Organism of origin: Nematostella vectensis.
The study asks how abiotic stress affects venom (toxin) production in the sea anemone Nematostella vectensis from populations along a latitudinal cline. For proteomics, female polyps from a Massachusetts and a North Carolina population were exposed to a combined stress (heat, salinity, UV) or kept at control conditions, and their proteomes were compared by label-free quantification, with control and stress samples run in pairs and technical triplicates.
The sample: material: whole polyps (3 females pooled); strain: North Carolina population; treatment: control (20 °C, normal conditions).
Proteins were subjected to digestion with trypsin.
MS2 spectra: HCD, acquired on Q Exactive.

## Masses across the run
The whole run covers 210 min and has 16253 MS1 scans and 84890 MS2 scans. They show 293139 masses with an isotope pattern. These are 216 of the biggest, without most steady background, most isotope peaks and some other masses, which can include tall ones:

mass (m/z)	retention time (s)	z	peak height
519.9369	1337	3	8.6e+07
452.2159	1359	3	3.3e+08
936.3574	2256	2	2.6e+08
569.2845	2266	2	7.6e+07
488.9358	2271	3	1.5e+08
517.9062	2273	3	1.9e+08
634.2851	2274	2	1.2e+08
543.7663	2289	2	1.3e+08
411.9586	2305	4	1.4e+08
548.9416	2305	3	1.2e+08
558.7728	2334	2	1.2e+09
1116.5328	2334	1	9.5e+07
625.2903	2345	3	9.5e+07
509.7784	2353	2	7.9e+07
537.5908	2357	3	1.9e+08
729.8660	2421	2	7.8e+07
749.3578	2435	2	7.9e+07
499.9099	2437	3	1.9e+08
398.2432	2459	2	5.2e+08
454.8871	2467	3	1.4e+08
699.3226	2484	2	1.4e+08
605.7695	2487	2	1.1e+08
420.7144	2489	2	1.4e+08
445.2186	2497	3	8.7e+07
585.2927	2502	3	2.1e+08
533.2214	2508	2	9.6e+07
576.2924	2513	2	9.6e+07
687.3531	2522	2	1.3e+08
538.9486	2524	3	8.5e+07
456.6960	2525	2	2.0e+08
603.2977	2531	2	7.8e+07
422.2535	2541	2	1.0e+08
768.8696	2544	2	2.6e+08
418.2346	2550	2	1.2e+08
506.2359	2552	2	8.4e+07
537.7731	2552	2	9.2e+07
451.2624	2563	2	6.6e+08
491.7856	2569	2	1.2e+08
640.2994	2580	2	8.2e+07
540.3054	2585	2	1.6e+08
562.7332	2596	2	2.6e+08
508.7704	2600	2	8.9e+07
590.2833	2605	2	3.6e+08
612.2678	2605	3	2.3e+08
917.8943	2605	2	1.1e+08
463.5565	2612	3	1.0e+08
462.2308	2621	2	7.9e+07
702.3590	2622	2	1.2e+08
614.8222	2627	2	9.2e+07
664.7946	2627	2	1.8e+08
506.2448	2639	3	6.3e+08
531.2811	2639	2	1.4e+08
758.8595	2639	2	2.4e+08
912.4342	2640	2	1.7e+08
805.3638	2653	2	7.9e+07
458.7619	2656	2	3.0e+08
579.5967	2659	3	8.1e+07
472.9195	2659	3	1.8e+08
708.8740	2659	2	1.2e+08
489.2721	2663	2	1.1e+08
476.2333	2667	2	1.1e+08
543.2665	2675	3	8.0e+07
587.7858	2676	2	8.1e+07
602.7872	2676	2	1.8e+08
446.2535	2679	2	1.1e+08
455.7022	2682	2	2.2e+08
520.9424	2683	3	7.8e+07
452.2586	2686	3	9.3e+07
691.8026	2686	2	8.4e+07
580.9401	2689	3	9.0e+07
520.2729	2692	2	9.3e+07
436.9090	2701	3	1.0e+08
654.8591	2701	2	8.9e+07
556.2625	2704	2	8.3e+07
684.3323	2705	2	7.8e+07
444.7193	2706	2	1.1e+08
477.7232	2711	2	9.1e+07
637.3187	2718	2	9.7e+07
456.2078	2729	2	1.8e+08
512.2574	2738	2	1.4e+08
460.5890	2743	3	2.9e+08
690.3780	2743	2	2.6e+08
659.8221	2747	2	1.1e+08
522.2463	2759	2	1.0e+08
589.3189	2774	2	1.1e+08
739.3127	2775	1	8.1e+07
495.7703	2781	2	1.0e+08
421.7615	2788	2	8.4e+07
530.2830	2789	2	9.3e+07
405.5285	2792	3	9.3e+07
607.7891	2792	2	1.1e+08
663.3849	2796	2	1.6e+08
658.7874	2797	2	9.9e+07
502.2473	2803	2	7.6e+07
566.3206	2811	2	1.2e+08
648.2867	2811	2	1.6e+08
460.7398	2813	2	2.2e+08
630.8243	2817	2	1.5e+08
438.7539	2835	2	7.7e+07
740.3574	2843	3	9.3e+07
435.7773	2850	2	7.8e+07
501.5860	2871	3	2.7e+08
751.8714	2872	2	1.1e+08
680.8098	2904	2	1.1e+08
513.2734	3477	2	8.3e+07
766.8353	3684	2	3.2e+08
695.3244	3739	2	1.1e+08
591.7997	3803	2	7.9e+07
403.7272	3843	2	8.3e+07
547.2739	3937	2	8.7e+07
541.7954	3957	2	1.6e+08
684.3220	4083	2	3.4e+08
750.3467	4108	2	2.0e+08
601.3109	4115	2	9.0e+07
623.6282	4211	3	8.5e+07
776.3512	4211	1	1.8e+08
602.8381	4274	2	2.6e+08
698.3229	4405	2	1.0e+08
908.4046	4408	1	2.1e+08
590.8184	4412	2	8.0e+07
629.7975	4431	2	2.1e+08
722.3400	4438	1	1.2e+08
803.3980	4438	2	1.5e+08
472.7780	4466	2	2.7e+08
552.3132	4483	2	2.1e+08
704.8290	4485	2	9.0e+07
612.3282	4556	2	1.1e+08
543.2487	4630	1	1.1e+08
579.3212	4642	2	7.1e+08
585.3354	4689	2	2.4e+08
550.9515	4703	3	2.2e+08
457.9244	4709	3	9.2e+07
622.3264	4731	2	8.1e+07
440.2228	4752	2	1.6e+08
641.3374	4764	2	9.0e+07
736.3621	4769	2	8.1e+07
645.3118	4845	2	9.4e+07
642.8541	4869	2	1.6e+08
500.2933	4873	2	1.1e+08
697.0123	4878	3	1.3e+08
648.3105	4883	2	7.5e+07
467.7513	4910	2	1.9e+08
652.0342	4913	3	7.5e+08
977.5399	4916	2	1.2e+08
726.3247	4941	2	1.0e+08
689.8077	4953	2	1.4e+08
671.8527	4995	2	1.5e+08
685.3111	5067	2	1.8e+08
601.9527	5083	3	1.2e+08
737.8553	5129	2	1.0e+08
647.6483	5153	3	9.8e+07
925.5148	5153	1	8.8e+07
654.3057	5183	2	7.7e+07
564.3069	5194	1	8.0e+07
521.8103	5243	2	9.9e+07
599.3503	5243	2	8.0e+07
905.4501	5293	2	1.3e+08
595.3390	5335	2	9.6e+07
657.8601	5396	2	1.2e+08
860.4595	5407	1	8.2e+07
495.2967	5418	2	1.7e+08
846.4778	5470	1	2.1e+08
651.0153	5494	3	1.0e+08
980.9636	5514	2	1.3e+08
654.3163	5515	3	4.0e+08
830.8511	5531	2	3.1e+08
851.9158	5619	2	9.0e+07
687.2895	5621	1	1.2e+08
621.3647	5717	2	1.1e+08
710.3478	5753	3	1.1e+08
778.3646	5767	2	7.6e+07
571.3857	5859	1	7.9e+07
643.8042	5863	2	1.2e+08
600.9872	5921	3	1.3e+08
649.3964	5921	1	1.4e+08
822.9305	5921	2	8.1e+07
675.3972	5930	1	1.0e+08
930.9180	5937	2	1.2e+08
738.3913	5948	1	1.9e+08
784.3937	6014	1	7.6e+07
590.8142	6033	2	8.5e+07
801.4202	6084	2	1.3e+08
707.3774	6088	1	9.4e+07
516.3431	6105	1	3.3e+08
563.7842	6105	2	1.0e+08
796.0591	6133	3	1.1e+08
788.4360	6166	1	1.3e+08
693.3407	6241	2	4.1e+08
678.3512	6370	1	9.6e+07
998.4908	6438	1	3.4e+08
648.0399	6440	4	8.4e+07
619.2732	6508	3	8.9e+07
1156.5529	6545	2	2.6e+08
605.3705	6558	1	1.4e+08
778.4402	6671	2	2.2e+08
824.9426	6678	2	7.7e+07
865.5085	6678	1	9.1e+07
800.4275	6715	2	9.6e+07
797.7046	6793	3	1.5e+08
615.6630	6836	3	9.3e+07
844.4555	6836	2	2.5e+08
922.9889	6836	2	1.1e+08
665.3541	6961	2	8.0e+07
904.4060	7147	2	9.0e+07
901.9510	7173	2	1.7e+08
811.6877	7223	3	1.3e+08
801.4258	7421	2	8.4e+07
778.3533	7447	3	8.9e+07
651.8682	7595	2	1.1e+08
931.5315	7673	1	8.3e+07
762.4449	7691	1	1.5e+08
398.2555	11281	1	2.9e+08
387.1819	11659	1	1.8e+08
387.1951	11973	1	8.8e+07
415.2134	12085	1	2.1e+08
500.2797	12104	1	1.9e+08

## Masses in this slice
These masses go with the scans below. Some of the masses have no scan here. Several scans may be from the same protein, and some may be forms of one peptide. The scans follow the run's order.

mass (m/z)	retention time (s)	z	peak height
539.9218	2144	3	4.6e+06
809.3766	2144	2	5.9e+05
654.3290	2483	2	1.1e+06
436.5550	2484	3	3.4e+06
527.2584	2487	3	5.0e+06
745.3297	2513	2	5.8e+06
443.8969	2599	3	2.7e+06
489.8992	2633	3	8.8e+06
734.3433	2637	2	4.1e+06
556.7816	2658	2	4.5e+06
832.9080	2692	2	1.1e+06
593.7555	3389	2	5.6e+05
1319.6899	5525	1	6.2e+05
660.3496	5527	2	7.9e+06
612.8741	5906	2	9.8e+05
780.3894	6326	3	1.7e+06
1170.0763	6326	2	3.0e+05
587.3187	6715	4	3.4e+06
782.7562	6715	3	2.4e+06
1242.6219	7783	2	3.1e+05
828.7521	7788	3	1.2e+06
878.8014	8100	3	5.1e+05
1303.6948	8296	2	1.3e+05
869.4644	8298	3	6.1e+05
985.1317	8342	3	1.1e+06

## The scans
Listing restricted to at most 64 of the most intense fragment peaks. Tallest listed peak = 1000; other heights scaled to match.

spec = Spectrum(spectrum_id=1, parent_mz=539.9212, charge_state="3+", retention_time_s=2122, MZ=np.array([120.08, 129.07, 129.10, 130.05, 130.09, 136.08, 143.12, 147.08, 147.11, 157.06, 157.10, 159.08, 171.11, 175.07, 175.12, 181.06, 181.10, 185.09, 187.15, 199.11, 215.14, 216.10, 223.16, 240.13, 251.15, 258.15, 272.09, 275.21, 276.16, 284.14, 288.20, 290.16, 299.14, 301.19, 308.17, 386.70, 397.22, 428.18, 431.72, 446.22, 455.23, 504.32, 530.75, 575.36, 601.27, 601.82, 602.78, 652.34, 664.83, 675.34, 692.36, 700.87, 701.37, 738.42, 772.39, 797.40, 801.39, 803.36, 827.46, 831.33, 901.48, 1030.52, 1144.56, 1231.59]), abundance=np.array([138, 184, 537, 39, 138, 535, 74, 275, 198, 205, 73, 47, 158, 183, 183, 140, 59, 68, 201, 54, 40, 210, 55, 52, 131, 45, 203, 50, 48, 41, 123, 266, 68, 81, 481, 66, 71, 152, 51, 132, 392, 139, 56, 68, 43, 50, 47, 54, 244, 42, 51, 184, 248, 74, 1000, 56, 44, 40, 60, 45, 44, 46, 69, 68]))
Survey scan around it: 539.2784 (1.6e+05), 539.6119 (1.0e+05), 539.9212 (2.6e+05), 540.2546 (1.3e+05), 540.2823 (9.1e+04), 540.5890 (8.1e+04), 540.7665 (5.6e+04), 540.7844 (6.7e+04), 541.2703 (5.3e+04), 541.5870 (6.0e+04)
Interpreted peaks: 129.10 [y_1-H2O], 130.09 [y_1-NH3], 136.08 [imm Y], 147.08 [a_2], 147.11 [y_1], 157.06 [b_2-H2O], 175.07 [b_2], 272.09 [b_3-H2O], 275.21 [y_2], 299.14 [internal PSN], 428.18 [internal PSNE], 504.32 [y_4], 575.36 [y_5], 664.83 [y_11^2], 738.42 [y_6], 901.48 [y_7], 1030.52 [y_8], 1144.56 [y_9], 1231.59 [y_10]
First choice: SSDPSNEYYATQKK
Probability correct: 99%

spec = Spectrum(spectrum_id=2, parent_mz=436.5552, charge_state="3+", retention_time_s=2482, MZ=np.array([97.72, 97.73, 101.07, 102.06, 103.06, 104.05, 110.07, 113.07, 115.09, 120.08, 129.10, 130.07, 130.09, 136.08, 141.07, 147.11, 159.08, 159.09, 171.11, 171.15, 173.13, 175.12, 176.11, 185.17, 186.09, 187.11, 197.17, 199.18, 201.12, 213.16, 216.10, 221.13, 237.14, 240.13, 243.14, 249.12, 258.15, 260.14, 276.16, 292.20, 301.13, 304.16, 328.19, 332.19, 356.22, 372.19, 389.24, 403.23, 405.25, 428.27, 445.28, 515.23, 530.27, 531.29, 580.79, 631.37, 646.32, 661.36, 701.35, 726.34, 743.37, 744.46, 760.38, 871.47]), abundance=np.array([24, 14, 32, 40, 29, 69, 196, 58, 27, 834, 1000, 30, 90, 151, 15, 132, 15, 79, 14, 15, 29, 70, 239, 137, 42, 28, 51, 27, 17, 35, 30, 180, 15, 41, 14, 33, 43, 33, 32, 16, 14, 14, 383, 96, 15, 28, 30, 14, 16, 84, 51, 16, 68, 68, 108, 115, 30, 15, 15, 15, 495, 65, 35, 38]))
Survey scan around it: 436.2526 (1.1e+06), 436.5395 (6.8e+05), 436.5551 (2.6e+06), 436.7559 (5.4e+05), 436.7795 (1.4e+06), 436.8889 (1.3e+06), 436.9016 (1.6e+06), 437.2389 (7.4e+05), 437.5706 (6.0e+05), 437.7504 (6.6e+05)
Interpreted peaks: 101.07 [imm Q], 102.06 [imm E], 104.05 [imm M], 120.08 [imm F], 175.12 [y_1], 221.13 [a_2], 249.12 [b_2], 304.16 [y_2], 372.19 [y_6^2], 403.23 [y_3], 530.27 [y_9^2], 531.29 [y_4], 580.79 [y_10^2], 646.32 [y_5], 726.34 [y_6-NH3], 743.37 [y_6], 871.47 [y_7]
First choice: FTGMKPDQVER
Probability correct: 99%

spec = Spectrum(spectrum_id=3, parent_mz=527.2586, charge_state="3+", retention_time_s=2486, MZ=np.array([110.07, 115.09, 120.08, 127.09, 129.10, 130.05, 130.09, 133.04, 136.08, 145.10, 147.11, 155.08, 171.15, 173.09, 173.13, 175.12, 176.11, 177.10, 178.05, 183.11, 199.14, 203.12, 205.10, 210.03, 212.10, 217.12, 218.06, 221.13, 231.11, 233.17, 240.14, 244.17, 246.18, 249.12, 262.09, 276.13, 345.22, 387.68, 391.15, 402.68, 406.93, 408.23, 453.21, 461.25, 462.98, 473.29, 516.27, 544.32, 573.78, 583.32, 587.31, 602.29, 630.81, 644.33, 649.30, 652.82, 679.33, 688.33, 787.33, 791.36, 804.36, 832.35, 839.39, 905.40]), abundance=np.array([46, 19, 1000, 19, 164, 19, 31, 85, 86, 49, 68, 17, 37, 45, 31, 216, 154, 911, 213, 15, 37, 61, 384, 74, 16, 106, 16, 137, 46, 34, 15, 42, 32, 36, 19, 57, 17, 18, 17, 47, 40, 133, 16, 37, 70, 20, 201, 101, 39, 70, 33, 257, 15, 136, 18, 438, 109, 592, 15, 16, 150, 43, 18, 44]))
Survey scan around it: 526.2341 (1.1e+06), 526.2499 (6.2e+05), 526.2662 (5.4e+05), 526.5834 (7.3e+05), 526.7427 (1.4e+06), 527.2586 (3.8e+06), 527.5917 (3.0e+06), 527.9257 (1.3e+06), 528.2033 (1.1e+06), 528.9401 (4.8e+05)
Interpreted peaks: 120.08 [imm F], 145.10 [internal AT-CO], 155.08 [internal AT-H2O], 173.09 [internal AT], 175.12 [y_1], 177.10 [a_2], 205.10 [b_2], 276.13 [b_3], 345.22 [y_3], 408.23 [y_7^2], 473.29 [y_4], 516.27 [y_9^2], 544.32 [y_5], 573.78 [y_10^2], 602.29 [y_11^2], 652.82 [y_12^2], 679.33 [y_13-H2O^2], 688.33 [y_13^2]
First choice: GFATGDTDRDAQAVR
Probability correct: 99%

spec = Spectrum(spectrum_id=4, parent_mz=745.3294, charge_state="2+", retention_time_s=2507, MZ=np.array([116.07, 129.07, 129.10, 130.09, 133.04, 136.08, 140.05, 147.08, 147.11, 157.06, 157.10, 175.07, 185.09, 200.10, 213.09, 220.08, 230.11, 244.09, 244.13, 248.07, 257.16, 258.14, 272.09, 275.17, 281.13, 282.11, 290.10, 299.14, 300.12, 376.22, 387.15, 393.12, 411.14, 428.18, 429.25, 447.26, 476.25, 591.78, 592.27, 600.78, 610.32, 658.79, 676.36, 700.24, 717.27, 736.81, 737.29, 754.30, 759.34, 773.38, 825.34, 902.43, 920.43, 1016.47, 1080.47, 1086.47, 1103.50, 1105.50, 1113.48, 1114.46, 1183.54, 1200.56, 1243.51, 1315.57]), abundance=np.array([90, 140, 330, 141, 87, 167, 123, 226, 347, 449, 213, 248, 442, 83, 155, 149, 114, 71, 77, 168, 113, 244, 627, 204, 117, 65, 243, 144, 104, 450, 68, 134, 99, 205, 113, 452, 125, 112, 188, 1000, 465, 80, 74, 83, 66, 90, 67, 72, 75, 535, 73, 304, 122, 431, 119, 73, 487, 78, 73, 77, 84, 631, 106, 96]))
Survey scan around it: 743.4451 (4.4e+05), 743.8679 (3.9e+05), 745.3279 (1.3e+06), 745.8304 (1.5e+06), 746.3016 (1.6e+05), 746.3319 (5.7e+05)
Compared with scan 1, this peptide measures about 128.10 Da lighter. Shared peaks include that scan's b_2 and y_1. Shifted by that mass: that scan's y_4 to 376.22 (y_3 here), y_5 to 447.26 (y_4 here), y_6 to 610.32 (y_5 here), y_7 to 773.38 (y_6 here), y_8 to 902.43 (y_7 here).
Interpreted peaks: 129.10 [y_1-H2O], 130.09 [y_1-NH3], 136.08 [imm Y], 147.08 [a_2], 147.11 [y_1], 157.06 [b_2-H2O], 157.10 [internal PS-CO], 175.07 [b_2], 185.09 [internal PS], 213.09 [internal DP], 230.11 [internal TQ], 244.09 [internal NE], 257.16 [y_2-H2O], 258.14 [y_2-NH3], 272.09 [b_3-H2O], 275.17 [y_2], 281.13 [internal PSN-H2O], 282.11 [internal SDP-H2O], 290.10 [b_3], 299.14 [internal PSN], 300.12 [internal SDP], 376.22 [y_3], 387.15 [b_4], 428.18 [internal PSNE], 429.25 [y_4-H2O], 447.26 [y_4], 591.78 [y_10-H2O^2], 592.27 [y_10-NH3^2], 600.78 [y_10^2], 610.32 [y_5], 700.24 [b_7-NH3], 717.27 [b_7], 736.81 [p-NH3^2], 754.30 [internal PSNEYY], 773.38 [y_6], 902.43 [y_7], 1016.47 [y_8], 1086.47 [y_9-NH3], 1103.50 [y_9], 1200.56 [y_10]
First choice: SSDPSNEYYATQK
Probability correct: 99%

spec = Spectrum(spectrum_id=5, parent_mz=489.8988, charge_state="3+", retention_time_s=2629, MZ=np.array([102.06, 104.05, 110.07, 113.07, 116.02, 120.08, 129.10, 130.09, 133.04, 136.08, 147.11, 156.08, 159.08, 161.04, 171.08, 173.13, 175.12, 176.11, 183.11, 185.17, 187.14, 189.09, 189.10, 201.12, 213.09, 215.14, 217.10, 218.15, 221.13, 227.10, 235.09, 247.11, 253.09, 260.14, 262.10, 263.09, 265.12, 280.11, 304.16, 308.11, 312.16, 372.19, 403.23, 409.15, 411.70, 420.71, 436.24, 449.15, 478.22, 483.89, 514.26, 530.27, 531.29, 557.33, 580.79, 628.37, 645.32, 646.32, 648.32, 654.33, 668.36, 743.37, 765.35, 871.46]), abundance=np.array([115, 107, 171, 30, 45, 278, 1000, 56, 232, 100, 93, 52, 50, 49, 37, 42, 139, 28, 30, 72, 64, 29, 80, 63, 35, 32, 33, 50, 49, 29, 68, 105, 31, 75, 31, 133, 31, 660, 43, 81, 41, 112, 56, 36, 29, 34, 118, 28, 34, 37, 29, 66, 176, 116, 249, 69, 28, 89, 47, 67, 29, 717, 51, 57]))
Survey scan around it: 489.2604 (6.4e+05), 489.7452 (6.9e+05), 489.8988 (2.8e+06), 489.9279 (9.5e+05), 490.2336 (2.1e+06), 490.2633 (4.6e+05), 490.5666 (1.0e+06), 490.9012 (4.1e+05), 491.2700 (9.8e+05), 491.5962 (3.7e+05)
Relative to scan 2, this peptide measures about 160.03 Da heavier. The peaks in common include that scan's y_3, y_4, y_5, y_6, y_6^2, y_7, y_9^2 and y_10^2. Moved by the same mass: scan 2's b_2 to 409.15 (b_3 here).
Interpreted peaks: 102.06 [imm E], 104.05 [imm M], 120.08 [imm F], 133.04 [a_1], 159.08 [internal TG], 175.12 [y_1], 213.09 [internal PD], 260.14 [internal MK], 280.11 [a_2], 304.16 [y_2], 308.11 [b_2], 372.19 [y_6^2], 403.23 [y_3], 409.15 [b_3], 436.24 [y_7^2], 483.89 [p-H2O^3], 514.26 [y_4-NH3], 530.27 [y_9^2], 531.29 [y_4], 580.79 [y_10^2], 645.32 [y_11-H2O^2], 646.32 [y_5], 654.33 [y_11^2], 743.37 [y_6], 871.46 [y_7]
First choice: C[+57.0215]FTGMKPDQVER
Probability correct: 99%

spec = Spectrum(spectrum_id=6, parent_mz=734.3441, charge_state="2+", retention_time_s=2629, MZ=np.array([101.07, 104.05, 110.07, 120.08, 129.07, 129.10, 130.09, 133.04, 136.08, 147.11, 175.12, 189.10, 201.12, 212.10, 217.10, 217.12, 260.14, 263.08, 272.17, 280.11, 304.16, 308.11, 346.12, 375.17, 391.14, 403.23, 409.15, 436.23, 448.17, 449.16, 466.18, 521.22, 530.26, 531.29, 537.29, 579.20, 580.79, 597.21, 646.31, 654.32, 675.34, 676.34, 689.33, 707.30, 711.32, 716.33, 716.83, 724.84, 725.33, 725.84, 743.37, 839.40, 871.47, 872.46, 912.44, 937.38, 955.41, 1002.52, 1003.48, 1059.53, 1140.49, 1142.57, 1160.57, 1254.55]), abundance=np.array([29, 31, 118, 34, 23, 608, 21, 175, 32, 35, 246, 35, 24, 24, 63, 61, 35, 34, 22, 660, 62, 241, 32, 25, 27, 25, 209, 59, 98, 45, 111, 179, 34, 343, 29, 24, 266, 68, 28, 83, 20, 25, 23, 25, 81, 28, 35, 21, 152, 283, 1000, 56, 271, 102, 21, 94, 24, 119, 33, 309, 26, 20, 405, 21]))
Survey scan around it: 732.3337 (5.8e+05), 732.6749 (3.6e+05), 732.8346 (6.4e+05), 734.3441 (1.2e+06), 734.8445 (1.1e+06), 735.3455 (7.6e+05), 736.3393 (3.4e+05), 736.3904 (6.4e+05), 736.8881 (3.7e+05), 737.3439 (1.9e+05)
The same neutral mass as scan 5, at another charge and at about the same time. Recurring here: that scan's y_4, y_5, y_6, y_7, y_7^2, y_9^2, y_10^2 and y_11^2.
Interpreted peaks: 101.07 [imm Q], 104.05 [imm M], 120.08 [imm F], 133.04 [a_1], 175.12 [y_1], 260.14 [internal MK], 280.11 [a_2], 304.16 [y_2], 308.11 [b_2], 391.14 [b_3-H2O], 403.23 [y_3], 409.15 [b_3], 436.23 [y_7^2], 448.17 [b_4-H2O], 466.18 [b_4], 530.26 [y_9^2], 531.29 [y_4], 579.20 [b_5-H2O], 580.79 [y_10^2], 597.21 [b_5], 646.31 [y_5], 654.32 [y_11^2], 707.30 [b_6-H2O], 725.33 [p-H2O^2], 725.84 [p-NH3^2], 743.37 [y_6], 871.47 [y_7], 937.38 [b_8], 1002.52 [y_8], 1059.53 [y_9], 1142.57 [y_10-H2O], 1160.57 [y_10]
First choice: C[+57.0215]FTGMKPDQVER
Probability correct: 99%

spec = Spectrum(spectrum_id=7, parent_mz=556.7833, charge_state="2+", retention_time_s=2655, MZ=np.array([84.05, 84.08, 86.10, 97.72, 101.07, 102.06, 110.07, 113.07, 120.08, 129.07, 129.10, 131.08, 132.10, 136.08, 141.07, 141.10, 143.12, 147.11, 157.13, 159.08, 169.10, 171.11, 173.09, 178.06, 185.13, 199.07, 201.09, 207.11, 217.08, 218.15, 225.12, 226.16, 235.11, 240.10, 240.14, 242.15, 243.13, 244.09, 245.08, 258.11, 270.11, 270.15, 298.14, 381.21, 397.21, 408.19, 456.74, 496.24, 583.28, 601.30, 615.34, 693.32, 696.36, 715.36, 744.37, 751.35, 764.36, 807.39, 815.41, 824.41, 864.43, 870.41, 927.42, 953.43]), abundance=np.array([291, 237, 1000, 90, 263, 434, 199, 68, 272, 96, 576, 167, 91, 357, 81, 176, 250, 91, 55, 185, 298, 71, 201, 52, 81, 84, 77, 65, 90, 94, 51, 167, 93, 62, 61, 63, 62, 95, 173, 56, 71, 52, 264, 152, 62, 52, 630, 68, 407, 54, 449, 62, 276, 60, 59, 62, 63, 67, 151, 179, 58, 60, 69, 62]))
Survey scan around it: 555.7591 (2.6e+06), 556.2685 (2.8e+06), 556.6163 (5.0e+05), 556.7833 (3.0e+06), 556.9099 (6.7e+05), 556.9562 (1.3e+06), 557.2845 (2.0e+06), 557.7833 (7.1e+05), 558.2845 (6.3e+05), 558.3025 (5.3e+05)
Interpreted peaks: 84.05 [imm E-H2O], 84.08 [imm K-NH3], 86.10 [imm L/I], 102.06 [a_1], 132.10 [y_1], 173.09 [a_2], 201.09 [b_2], 240.14 [internal APA], 243.13 [y_2-H2O], 270.15 [a_3], 298.14 [b_3], 456.74 [y_8^2], 615.34 [y_5], 744.37 [y_6], 815.41 [y_7]
First choice: EAPAEPKEEL
Probability correct: 95%

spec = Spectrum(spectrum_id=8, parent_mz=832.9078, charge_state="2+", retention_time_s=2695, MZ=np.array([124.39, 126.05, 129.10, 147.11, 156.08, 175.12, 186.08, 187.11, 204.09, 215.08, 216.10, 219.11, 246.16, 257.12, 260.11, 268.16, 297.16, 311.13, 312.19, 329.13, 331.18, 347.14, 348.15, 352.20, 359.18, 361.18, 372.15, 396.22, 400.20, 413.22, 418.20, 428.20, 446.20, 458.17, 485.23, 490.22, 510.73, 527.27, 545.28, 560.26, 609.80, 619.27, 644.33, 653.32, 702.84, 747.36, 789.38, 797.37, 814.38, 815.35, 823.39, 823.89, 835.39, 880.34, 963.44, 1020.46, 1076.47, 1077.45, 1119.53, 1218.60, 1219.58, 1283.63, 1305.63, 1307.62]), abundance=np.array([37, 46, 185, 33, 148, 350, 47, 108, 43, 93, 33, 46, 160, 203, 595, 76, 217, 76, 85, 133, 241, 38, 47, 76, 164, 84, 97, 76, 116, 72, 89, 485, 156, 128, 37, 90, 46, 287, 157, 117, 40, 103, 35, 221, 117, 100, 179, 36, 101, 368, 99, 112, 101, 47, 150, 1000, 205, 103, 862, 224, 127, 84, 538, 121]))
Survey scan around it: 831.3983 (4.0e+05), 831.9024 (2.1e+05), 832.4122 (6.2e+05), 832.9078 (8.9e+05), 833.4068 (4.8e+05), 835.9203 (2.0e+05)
Interpreted peaks: 175.12 [y_1], 187.11 [internal VS], 260.11 [b_3], 331.18 [a_4], 359.18 [b_4], 361.18 [y_3], 428.20 [b_5-H2O], 446.20 [b_5], 490.22 [y_4], 510.73 [y_9^2], 527.27 [b_6-H2O], 545.28 [b_6], 560.26 [y_10^2], 609.80 [y_11^2], 619.27 [y_5], 644.33 [b_7], 653.32 [y_12^2], 702.84 [y_13^2], 747.36 [y_6], 823.39 [p-H2O^2], 823.89 [p-NH3^2], 963.44 [y_8], 1020.46 [y_9], 1119.53 [y_10], 1218.60 [y_11], 1305.63 [y_12]
First choice: AGMVSVVGESKEEADR selected as M+1
Probability correct: 99%

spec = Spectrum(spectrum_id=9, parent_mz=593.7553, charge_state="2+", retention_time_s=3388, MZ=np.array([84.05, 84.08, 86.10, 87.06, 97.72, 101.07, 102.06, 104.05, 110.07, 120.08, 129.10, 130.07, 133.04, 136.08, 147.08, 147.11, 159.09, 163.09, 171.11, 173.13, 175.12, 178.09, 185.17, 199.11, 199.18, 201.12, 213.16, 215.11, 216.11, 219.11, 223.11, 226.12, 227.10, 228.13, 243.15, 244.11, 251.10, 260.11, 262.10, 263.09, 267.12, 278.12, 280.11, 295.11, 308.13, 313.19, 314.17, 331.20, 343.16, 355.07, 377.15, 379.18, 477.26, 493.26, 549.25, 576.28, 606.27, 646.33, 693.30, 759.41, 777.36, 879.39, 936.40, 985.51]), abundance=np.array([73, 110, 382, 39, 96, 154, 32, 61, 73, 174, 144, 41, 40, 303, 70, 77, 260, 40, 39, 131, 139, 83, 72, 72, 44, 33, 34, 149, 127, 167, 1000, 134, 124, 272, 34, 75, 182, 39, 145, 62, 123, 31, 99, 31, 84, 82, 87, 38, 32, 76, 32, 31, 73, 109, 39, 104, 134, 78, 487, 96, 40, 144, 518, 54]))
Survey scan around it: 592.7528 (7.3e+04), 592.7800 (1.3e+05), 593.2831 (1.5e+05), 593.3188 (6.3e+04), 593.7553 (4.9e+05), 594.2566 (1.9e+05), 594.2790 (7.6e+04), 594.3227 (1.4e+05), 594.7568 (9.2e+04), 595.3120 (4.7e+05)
Interpreted peaks: 84.05 [imm E-H2O], 87.06 [imm N], 102.06 [imm E], 104.05 [imm M], 136.08 [imm Y], 159.09 [imm W], 175.12 [y_1], 216.11 [internal GW-CO], 223.11 [a_2], 244.11 [internal GW], 251.10 [b_2], 308.13 [b_3], 549.25 [y_4], 606.27 [y_5], 693.30 [y_6], 879.39 [y_7], 936.40 [y_8]
First choice: SYGWSGNMER
Probability correct: 99%

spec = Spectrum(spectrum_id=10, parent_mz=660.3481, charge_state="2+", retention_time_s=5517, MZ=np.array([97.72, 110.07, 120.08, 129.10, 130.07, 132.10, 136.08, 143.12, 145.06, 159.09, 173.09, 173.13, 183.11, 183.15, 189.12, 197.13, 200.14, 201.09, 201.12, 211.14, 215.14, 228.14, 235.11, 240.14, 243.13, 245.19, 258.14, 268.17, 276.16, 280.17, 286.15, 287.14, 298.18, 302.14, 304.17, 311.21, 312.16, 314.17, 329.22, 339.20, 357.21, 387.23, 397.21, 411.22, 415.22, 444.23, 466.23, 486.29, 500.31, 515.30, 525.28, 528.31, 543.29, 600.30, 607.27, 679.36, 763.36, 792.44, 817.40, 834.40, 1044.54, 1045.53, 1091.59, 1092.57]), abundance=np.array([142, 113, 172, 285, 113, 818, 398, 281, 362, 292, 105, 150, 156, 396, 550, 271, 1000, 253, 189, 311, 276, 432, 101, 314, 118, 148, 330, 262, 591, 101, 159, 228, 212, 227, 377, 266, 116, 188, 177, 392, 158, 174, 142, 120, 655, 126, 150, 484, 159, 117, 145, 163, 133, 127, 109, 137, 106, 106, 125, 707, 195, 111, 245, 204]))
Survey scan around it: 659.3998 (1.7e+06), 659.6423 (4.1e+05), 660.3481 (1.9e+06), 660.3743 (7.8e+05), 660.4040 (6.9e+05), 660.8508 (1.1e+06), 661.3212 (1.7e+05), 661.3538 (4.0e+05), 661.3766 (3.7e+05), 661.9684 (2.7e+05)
Interpreted peaks: 132.10 [y_1], 136.08 [imm Y], 189.12 [y_2], 200.14 [a_2], 228.14 [b_2], 258.14 [y_3-H2O], 276.16 [y_3], 280.17 [internal PIS-H2O], 298.18 [internal PIS], 357.21 [internal LDK], 466.23 [b_8^2], 486.29 [y_5], 600.30 [b_5], 763.36 [b_6], 834.40 [b_7], 1044.54 [b_9], 1092.57 [y_10]
First choice: NLDKEYAPISGL
Probability correct: 99%

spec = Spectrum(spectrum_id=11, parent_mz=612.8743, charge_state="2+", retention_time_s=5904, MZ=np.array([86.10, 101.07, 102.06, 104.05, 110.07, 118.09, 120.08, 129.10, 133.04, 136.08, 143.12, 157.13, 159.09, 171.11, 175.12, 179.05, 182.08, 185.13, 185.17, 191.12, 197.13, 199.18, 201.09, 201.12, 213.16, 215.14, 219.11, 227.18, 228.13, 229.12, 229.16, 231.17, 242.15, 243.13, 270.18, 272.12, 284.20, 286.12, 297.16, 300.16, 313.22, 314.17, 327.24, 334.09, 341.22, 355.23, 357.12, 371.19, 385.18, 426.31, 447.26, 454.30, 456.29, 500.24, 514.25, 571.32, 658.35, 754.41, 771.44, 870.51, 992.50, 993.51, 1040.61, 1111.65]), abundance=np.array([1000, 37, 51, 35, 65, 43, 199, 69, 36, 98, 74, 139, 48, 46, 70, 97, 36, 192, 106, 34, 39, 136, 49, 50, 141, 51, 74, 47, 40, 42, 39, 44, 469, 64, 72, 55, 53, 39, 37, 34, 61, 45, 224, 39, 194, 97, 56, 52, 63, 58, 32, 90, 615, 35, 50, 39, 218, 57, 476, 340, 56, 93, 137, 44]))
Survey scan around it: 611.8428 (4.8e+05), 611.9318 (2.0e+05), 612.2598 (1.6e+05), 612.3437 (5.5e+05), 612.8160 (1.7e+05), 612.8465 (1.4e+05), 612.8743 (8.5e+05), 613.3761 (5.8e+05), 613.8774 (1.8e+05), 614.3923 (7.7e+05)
Interpreted peaks: 86.10 [imm L/I], 143.12 [internal GL-CO], 157.13 [a_2], 171.11 [internal GL], 175.12 [y_1], 185.13 [b_2], 185.17 [internal LV-CO], 201.12 [internal LS], 213.16 [internal LV], 242.15 [b_3], 270.18 [internal GLV], 327.24 [a_4], 341.22 [internal AGLV], 355.23 [b_4], 426.31 [a_5], 454.30 [b_5], 456.29 [y_4], 571.32 [y_5], 658.35 [y_6], 754.41 [y_7-NH3], 771.44 [y_7], 870.51 [y_8], 1040.61 [y_10], 1111.65 [y_11]
First choice: IAGLVLSDPALR
Probability correct: 99%

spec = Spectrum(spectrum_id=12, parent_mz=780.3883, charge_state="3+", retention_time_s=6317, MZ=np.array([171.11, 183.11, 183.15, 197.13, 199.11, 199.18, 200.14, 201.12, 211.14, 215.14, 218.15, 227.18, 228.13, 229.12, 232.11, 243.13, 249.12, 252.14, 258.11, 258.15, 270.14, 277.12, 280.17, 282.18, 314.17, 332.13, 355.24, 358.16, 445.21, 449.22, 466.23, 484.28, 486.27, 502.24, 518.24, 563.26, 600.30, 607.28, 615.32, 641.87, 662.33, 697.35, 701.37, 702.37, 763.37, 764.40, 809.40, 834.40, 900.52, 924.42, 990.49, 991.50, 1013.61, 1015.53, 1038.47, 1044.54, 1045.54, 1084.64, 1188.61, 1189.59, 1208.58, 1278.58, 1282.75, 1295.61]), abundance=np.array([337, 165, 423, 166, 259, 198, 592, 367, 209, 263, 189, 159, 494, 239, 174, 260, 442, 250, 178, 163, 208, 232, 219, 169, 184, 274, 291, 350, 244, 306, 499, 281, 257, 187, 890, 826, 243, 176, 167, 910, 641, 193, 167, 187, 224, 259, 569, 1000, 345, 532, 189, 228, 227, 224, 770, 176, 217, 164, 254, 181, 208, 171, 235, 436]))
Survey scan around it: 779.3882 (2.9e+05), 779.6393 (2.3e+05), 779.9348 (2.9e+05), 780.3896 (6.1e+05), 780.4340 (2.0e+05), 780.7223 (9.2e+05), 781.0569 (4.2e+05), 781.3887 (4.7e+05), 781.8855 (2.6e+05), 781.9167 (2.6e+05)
Against scan 10, the neutral mass is about 1019.46 Da heavier. Shared peaks include that scan's b_2, b_5, b_6, b_7, b_8^2 and b_9. Shifted by that mass: that scan's y_2 to 1208.58 (y_11 here), y_3 to 1295.61 (y_12 here).
Interpreted peaks: 171.11 [internal GL], 183.15 [internal PI-CO], 200.14 [a_2], 201.12 [y_2-NH3], 211.14 [internal PI], 218.15 [y_2], 228.13 [b_2], 229.12 [internal LD], 258.15 [internal KE], 282.18 [internal API], 449.22 [y_4], 466.23 [b_8^2], 563.26 [y_5], 600.30 [b_5], 662.33 [y_6], 763.37 [b_6], 809.40 [y_7], 834.40 [b_7], 924.42 [y_8], 990.49 [y_18-NH3^2], 1038.47 [y_9], 1044.54 [b_9], 1045.54 [b_9 isotope], 1188.61 [b_11], 1208.58 [y_11], 1278.58 [y_12-NH3], 1295.61 [y_12]
First choice: NLDKEYAPISGLNDFVNC[+57.0215]AAK
Probability correct: 99%

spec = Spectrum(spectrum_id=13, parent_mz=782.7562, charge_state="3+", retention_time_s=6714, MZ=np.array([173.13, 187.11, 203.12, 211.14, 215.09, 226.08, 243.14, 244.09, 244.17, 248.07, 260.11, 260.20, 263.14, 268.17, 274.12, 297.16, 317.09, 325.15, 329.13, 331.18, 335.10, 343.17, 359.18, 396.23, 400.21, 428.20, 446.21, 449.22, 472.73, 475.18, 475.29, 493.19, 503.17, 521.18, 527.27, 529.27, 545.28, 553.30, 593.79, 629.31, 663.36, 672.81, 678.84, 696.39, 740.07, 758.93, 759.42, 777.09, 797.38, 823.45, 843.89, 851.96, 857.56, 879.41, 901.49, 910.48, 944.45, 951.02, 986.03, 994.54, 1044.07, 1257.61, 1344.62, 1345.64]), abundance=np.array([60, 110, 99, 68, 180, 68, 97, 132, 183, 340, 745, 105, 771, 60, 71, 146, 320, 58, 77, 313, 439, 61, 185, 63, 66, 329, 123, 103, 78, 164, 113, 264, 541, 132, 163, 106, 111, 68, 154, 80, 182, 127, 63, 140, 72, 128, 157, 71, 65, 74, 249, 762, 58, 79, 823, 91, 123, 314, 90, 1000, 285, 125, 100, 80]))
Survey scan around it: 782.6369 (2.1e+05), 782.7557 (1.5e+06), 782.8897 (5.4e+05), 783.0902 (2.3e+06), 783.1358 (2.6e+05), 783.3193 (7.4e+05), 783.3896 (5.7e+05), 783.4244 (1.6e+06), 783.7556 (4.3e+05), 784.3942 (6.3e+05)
Interpreted peaks: 187.11 [internal VS], 260.11 [b_3], 260.20 [y_2], 331.18 [a_4], 359.18 [b_4], 428.20 [b_5-H2O], 446.21 [b_5], 475.29 [y_4], 527.27 [b_6-H2O], 545.28 [b_6], 678.84 [b_14-H2O^2], 696.39 [y_19^3], 740.07 [y_20^3], 758.93 [y_13^2], 823.45 [y_14^2], 851.96 [y_15^2], 857.56 [y_7], 901.49 [y_16^2], 951.02 [y_17^2], 986.03 [y_18-NH3^2], 994.54 [y_18^2], 1044.07 [y_19^2]
First choice: AGMVSVVGESKEEADRILSQIK
Probability correct: 90%

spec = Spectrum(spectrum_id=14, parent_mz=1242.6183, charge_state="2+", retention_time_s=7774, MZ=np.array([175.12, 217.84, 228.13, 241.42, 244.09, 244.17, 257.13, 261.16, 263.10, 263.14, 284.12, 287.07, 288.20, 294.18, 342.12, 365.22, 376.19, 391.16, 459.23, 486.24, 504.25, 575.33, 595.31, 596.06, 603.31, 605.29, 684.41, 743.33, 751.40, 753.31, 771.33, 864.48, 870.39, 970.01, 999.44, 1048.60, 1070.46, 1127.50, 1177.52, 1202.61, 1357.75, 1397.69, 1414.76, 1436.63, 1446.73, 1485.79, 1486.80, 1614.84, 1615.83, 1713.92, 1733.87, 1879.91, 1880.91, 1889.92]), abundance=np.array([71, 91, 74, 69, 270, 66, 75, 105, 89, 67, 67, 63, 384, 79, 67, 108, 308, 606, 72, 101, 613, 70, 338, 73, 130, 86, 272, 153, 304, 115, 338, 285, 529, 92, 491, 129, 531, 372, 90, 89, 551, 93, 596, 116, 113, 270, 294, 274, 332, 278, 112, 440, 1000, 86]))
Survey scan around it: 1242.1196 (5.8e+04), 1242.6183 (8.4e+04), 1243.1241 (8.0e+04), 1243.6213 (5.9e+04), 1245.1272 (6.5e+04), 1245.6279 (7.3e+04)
Interpreted peaks: 284.12 [internal PDA], 294.18 [y_2], 365.22 [y_3], 595.31 [y_5], 743.33 [a_6], 751.40 [y_7], 753.31 [b_6-H2O], 771.33 [b_6], 864.48 [y_8], 870.39 [b_7], 999.44 [b_8], 1048.60 [y_10], 1070.46 [b_9], 1127.50 [b_10], 1357.75 [y_13], 1414.76 [y_14], 1436.63 [b_13], 1485.79 [y_15], 1486.80 [y_15 isotope], 1614.84 [y_16], 1713.92 [y_17], 1889.92 [b_18]
First choice: SSWWSHVEAGPPDAILGVTEAFK
Probability correct: 99%

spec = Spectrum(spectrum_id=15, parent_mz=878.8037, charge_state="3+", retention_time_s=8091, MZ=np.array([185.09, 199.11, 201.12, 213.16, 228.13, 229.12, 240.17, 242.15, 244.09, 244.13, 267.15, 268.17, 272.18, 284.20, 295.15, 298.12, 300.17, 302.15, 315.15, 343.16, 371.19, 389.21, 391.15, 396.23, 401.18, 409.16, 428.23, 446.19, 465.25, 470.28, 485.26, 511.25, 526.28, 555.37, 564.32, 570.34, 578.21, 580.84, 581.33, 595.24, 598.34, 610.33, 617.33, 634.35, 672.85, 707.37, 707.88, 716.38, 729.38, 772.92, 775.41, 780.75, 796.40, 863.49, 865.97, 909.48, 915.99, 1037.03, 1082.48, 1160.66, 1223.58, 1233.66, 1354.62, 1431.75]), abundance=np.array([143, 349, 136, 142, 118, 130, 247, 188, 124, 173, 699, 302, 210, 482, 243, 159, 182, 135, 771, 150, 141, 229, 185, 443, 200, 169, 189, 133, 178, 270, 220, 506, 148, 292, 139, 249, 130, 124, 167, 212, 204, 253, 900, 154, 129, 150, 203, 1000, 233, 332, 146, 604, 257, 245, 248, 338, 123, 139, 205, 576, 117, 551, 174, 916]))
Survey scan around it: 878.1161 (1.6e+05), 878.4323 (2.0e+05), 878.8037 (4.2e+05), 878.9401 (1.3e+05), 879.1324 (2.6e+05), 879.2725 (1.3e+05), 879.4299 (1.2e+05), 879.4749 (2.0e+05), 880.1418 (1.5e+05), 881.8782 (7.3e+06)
Interpreted peaks: 267.15 [a_2], 268.17 [internal PGI], 295.15 [b_2], 302.15 [internal FPG], 343.16 [internal QDV], 396.23 [internal PGIQ], 401.18 [internal DVW], 511.25 [internal PGIQD], 555.37 [y_5], 610.33 [internal PGIQDV], 617.33 [y_11^2], 707.37 [y_13-H2O^2], 707.88 [y_13-H2O^2 isotope], 716.38 [y_13^2], 772.92 [y_14^2], 780.75 [y_21^3], 863.49 [y_8], 865.97 [y_15^2], 1037.03 [y_18^2], 1233.66 [y_11], 1431.75 [y_13]
First choice: FFPGIQDVWLPTPSWGNHGPILR
Probability correct: 90%

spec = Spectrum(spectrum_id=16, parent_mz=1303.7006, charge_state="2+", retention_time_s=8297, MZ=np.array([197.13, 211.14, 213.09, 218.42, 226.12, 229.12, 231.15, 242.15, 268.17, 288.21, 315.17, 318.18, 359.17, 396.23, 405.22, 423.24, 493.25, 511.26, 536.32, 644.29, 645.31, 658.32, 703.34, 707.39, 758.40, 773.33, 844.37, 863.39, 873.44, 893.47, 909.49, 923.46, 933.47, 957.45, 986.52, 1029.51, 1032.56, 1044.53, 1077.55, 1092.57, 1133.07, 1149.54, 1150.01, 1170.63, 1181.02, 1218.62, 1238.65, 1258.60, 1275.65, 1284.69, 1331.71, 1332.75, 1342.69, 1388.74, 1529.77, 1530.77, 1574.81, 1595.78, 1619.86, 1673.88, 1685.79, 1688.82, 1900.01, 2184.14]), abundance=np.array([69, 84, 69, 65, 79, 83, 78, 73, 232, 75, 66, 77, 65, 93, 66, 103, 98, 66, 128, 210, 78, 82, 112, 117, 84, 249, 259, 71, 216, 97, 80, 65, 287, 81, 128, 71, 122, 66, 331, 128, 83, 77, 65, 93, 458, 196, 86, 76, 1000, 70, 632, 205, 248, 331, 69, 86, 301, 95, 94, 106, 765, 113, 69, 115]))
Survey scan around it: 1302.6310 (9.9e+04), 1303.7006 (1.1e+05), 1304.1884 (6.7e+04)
Interpreted peaks: 211.14 [internal LP], 242.15 [internal IQ], 268.17 [internal PGI], 396.23 [internal PGIQ], 405.22 [b_3-H2O], 423.24 [b_3], 536.32 [y_5], 707.39 [y_7], 893.47 [y_8], 933.47 [b_8], 1032.56 [b_9], 1077.55 [y_10], 1092.57 [y_20^2], 1133.07 [b_20^2], 1218.62 [b_10], 1275.65 [y_12], 1331.71 [b_11], 1388.74 [y_13], 1574.81 [y_14], 1673.88 [y_15], 1900.01 [b_16], 2184.14 [y_20]
First choice: KFFPGIQDVWLPTPSWGNHGPIL
Probability correct: 90%

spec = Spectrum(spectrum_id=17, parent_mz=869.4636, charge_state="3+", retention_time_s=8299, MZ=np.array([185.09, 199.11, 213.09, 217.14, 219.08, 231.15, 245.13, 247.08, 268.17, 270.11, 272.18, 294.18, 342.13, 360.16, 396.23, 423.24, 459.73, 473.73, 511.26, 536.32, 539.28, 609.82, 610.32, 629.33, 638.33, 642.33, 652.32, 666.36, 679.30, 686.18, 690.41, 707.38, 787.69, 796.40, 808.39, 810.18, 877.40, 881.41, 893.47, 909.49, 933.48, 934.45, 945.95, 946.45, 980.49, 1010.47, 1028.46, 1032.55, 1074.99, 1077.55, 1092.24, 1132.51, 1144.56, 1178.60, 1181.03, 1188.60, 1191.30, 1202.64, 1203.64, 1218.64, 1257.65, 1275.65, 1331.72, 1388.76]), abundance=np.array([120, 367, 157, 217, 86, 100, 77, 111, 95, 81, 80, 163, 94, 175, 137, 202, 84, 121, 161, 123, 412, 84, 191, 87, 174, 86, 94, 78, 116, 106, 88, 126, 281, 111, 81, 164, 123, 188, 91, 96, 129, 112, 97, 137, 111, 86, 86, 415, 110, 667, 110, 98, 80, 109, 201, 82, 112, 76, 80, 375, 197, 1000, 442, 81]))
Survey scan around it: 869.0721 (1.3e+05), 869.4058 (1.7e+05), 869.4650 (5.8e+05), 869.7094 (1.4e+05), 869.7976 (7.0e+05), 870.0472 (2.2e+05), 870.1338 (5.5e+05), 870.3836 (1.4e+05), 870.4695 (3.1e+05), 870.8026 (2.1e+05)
Same neutral mass as scan 16, at another charge and at about the same time. Recurring here: scan 16's b_9, b_10, b_11, y_5, y_7, y_8, y_10 and y_12.
Interpreted peaks: 185.09 [internal PS], 199.11 [internal PT], 268.17 [internal PGI], 396.23 [internal PGIQ], 423.24 [b_3], 511.26 [internal PGIQD], 536.32 [y_5], 539.28 [y_10^2], 609.82 [b_10^2], 610.32 [internal PGIQDV], 629.33 [y_12-H2O^2], 638.33 [y_12^2], 666.36 [b_11^2], 679.30 [internal PSWGNH], 707.38 [y_7], 893.47 [y_8], 933.48 [b_8], 1032.55 [b_9], 1077.55 [y_10], 1178.60 [y_11], 1218.64 [b_10], 1257.65 [y_12-H2O], 1275.65 [y_12], 1331.72 [b_11]
First choice: KFFPGIQDVWLPTPSWGNHGPIL
Probability correct: 99%

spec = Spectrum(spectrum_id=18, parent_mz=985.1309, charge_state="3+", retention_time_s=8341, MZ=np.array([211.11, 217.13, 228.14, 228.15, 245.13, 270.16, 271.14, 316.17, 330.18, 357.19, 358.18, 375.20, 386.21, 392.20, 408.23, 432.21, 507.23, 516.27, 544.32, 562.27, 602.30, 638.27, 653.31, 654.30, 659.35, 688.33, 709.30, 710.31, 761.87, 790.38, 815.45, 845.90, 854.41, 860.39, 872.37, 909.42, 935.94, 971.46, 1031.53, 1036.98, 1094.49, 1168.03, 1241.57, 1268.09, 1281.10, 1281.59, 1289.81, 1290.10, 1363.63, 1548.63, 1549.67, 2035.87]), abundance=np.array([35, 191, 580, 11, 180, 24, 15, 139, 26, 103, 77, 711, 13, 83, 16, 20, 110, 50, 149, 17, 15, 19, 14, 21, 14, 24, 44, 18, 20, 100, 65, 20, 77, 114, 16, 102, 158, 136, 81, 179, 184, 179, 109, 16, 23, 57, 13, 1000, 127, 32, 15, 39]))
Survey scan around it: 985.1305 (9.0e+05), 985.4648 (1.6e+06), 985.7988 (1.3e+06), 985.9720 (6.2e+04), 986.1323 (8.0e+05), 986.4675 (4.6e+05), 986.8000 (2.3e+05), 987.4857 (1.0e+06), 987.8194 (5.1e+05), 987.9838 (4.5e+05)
Against scan 3, this peptide measures about 1373.62 Da heavier. The peaks in common include that scan's y_5, y_7^2, y_9^2, y_11^2 and y_13^2.
Interpreted peaks: 211.11 [b_2-NH3], 217.13 [internal FP-CO], 228.14 [b_2], 245.13 [internal FP], 271.14 [internal AQA], 330.18 [y_6^2], 357.19 [b_3-H2O], 358.18 [b_3-NH3], 375.20 [b_3], 392.20 [internal FPF], 408.23 [y_7^2], 507.23 [internal PFFD], 516.27 [y_9^2], 544.32 [y_5], 602.30 [y_11^2], 638.27 [internal PFFDM], 659.35 [y_6], 688.33 [y_13^2], 709.30 [internal PFFDMA], 761.87 [y_14^2], 790.38 [y_15^2], 815.45 [y_7], 845.90 [y_16-NH3^2], 854.41 [y_16^2], 860.39 [y_23^3], 909.42 [y_24^3], 935.94 [y_17^2], 971.46 [y_18^2], 1031.53 [y_9], 1036.98 [y_19^2], 1094.49 [y_20^2], 1168.03 [y_21^2], 1241.57 [y_22^2], 1281.10 [y_23-H2O^2], 1281.59 [y_23-NH3^2], 1290.10 [y_23^2], 1363.63 [y_24^2]
First choice: NLFPFFDMAYQGFATGDTDRDAQAVR
Probability correct: 99%

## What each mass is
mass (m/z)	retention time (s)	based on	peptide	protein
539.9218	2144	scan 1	SSDPSNEYYATQKK	Histidine kinase/HSP90-like ATPase domain-containing protein (A7RT97)
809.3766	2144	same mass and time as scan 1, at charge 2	SSDPSNEYYATQKK	Histidine kinase/HSP90-like ATPase domain-containing protein (A7RT97)
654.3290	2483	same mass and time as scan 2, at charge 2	FTGMKPDQVER	Aspartate aminotransferase (A7RMR5)
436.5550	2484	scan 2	FTGMKPDQVER	Aspartate aminotransferase (A7RMR5)
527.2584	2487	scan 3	GFATGDTDRDAQAVR	Aspartate aminotransferase (A7RMR5)
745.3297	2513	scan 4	SSDPSNEYYATQK	Histidine kinase/HSP90-like ATPase domain-containing protein (A7RT97)
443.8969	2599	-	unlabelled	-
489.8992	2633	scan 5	C[+57.0215]FTGMKPDQVER	Aspartate aminotransferase (A7RMR5)
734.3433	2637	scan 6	C[+57.0215]FTGMKPDQVER	Aspartate aminotransferase (A7RMR5)
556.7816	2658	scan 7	EAPAEPKEEL	Histidine kinase/HSP90-like ATPase domain-containing protein (A7RT97)
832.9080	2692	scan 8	AGMVSVVGESKEEADR selected as M+1	Aspartate aminotransferase (A7RMR5)
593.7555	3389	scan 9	SYGWSGNMER	Histidine kinase/HSP90-like ATPase domain-containing protein (A7RT97)
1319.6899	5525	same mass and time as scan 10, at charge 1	NLDKEYAPISGL	Aspartate aminotransferase (A7RMR5)
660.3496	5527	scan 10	NLDKEYAPISGL	Aspartate aminotransferase (A7RMR5)
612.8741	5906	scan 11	IAGLVLSDPALR	Aspartate aminotransferase (A7RMR5)
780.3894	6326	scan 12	NLDKEYAPISGLNDFVNC[+57.0215]AAK	Aspartate aminotransferase (A7RMR5)
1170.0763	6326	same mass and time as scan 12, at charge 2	NLDKEYAPISGLNDFVNC[+57.0215]AAK	Aspartate aminotransferase (A7RMR5)
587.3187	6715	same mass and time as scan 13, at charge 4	AGMVSVVGESKEEADRILSQIK	Aspartate aminotransferase (A7RMR5)
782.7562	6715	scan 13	AGMVSVVGESKEEADRILSQIK	Aspartate aminotransferase (A7RMR5)
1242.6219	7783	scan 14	SSWWSHVEAGPPDAILGVTEAFK	Aspartate aminotransferase (A7RMR5)
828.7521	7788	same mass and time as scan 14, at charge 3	SSWWSHVEAGPPDAILGVTEAFK	Aspartate aminotransferase (A7RMR5)
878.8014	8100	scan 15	FFPGIQDVWLPTPSWGNHGPILR	Aspartate aminotransferase (A7RMR5)
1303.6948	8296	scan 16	KFFPGIQDVWLPTPSWGNHGPIL	Aspartate aminotransferase (A7RMR5)
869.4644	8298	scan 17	KFFPGIQDVWLPTPSWGNHGPIL	Aspartate aminotransferase (A7RMR5)
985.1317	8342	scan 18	NLFPFFDMAYQGFATGDTDRDAQAVR	Aspartate aminotransferase (A7RMR5)

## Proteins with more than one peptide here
- Scans 1, 4, 7 and 9: 4 peptides of Histidine kinase/HSP90-like ATPase domain-containing protein (NEMVEDRAFT_v1g181671, A7RT97). These scans cover residues 668-677, 687-700 and 838-847 of its 847 residues.
- Scans 2, 3, 5, 6, 8, 10, 11, 12, 13, 14, 15, 16, 17 and 18: 12 peptides of Aspartate aminotransferase (NEMVEDRAFT_v1g86861, A7RMR5). These scans cover residues 8-30, 66-86, 122-145, 212-237, 263-284, 301-312 and 357-368 of its 405 residues.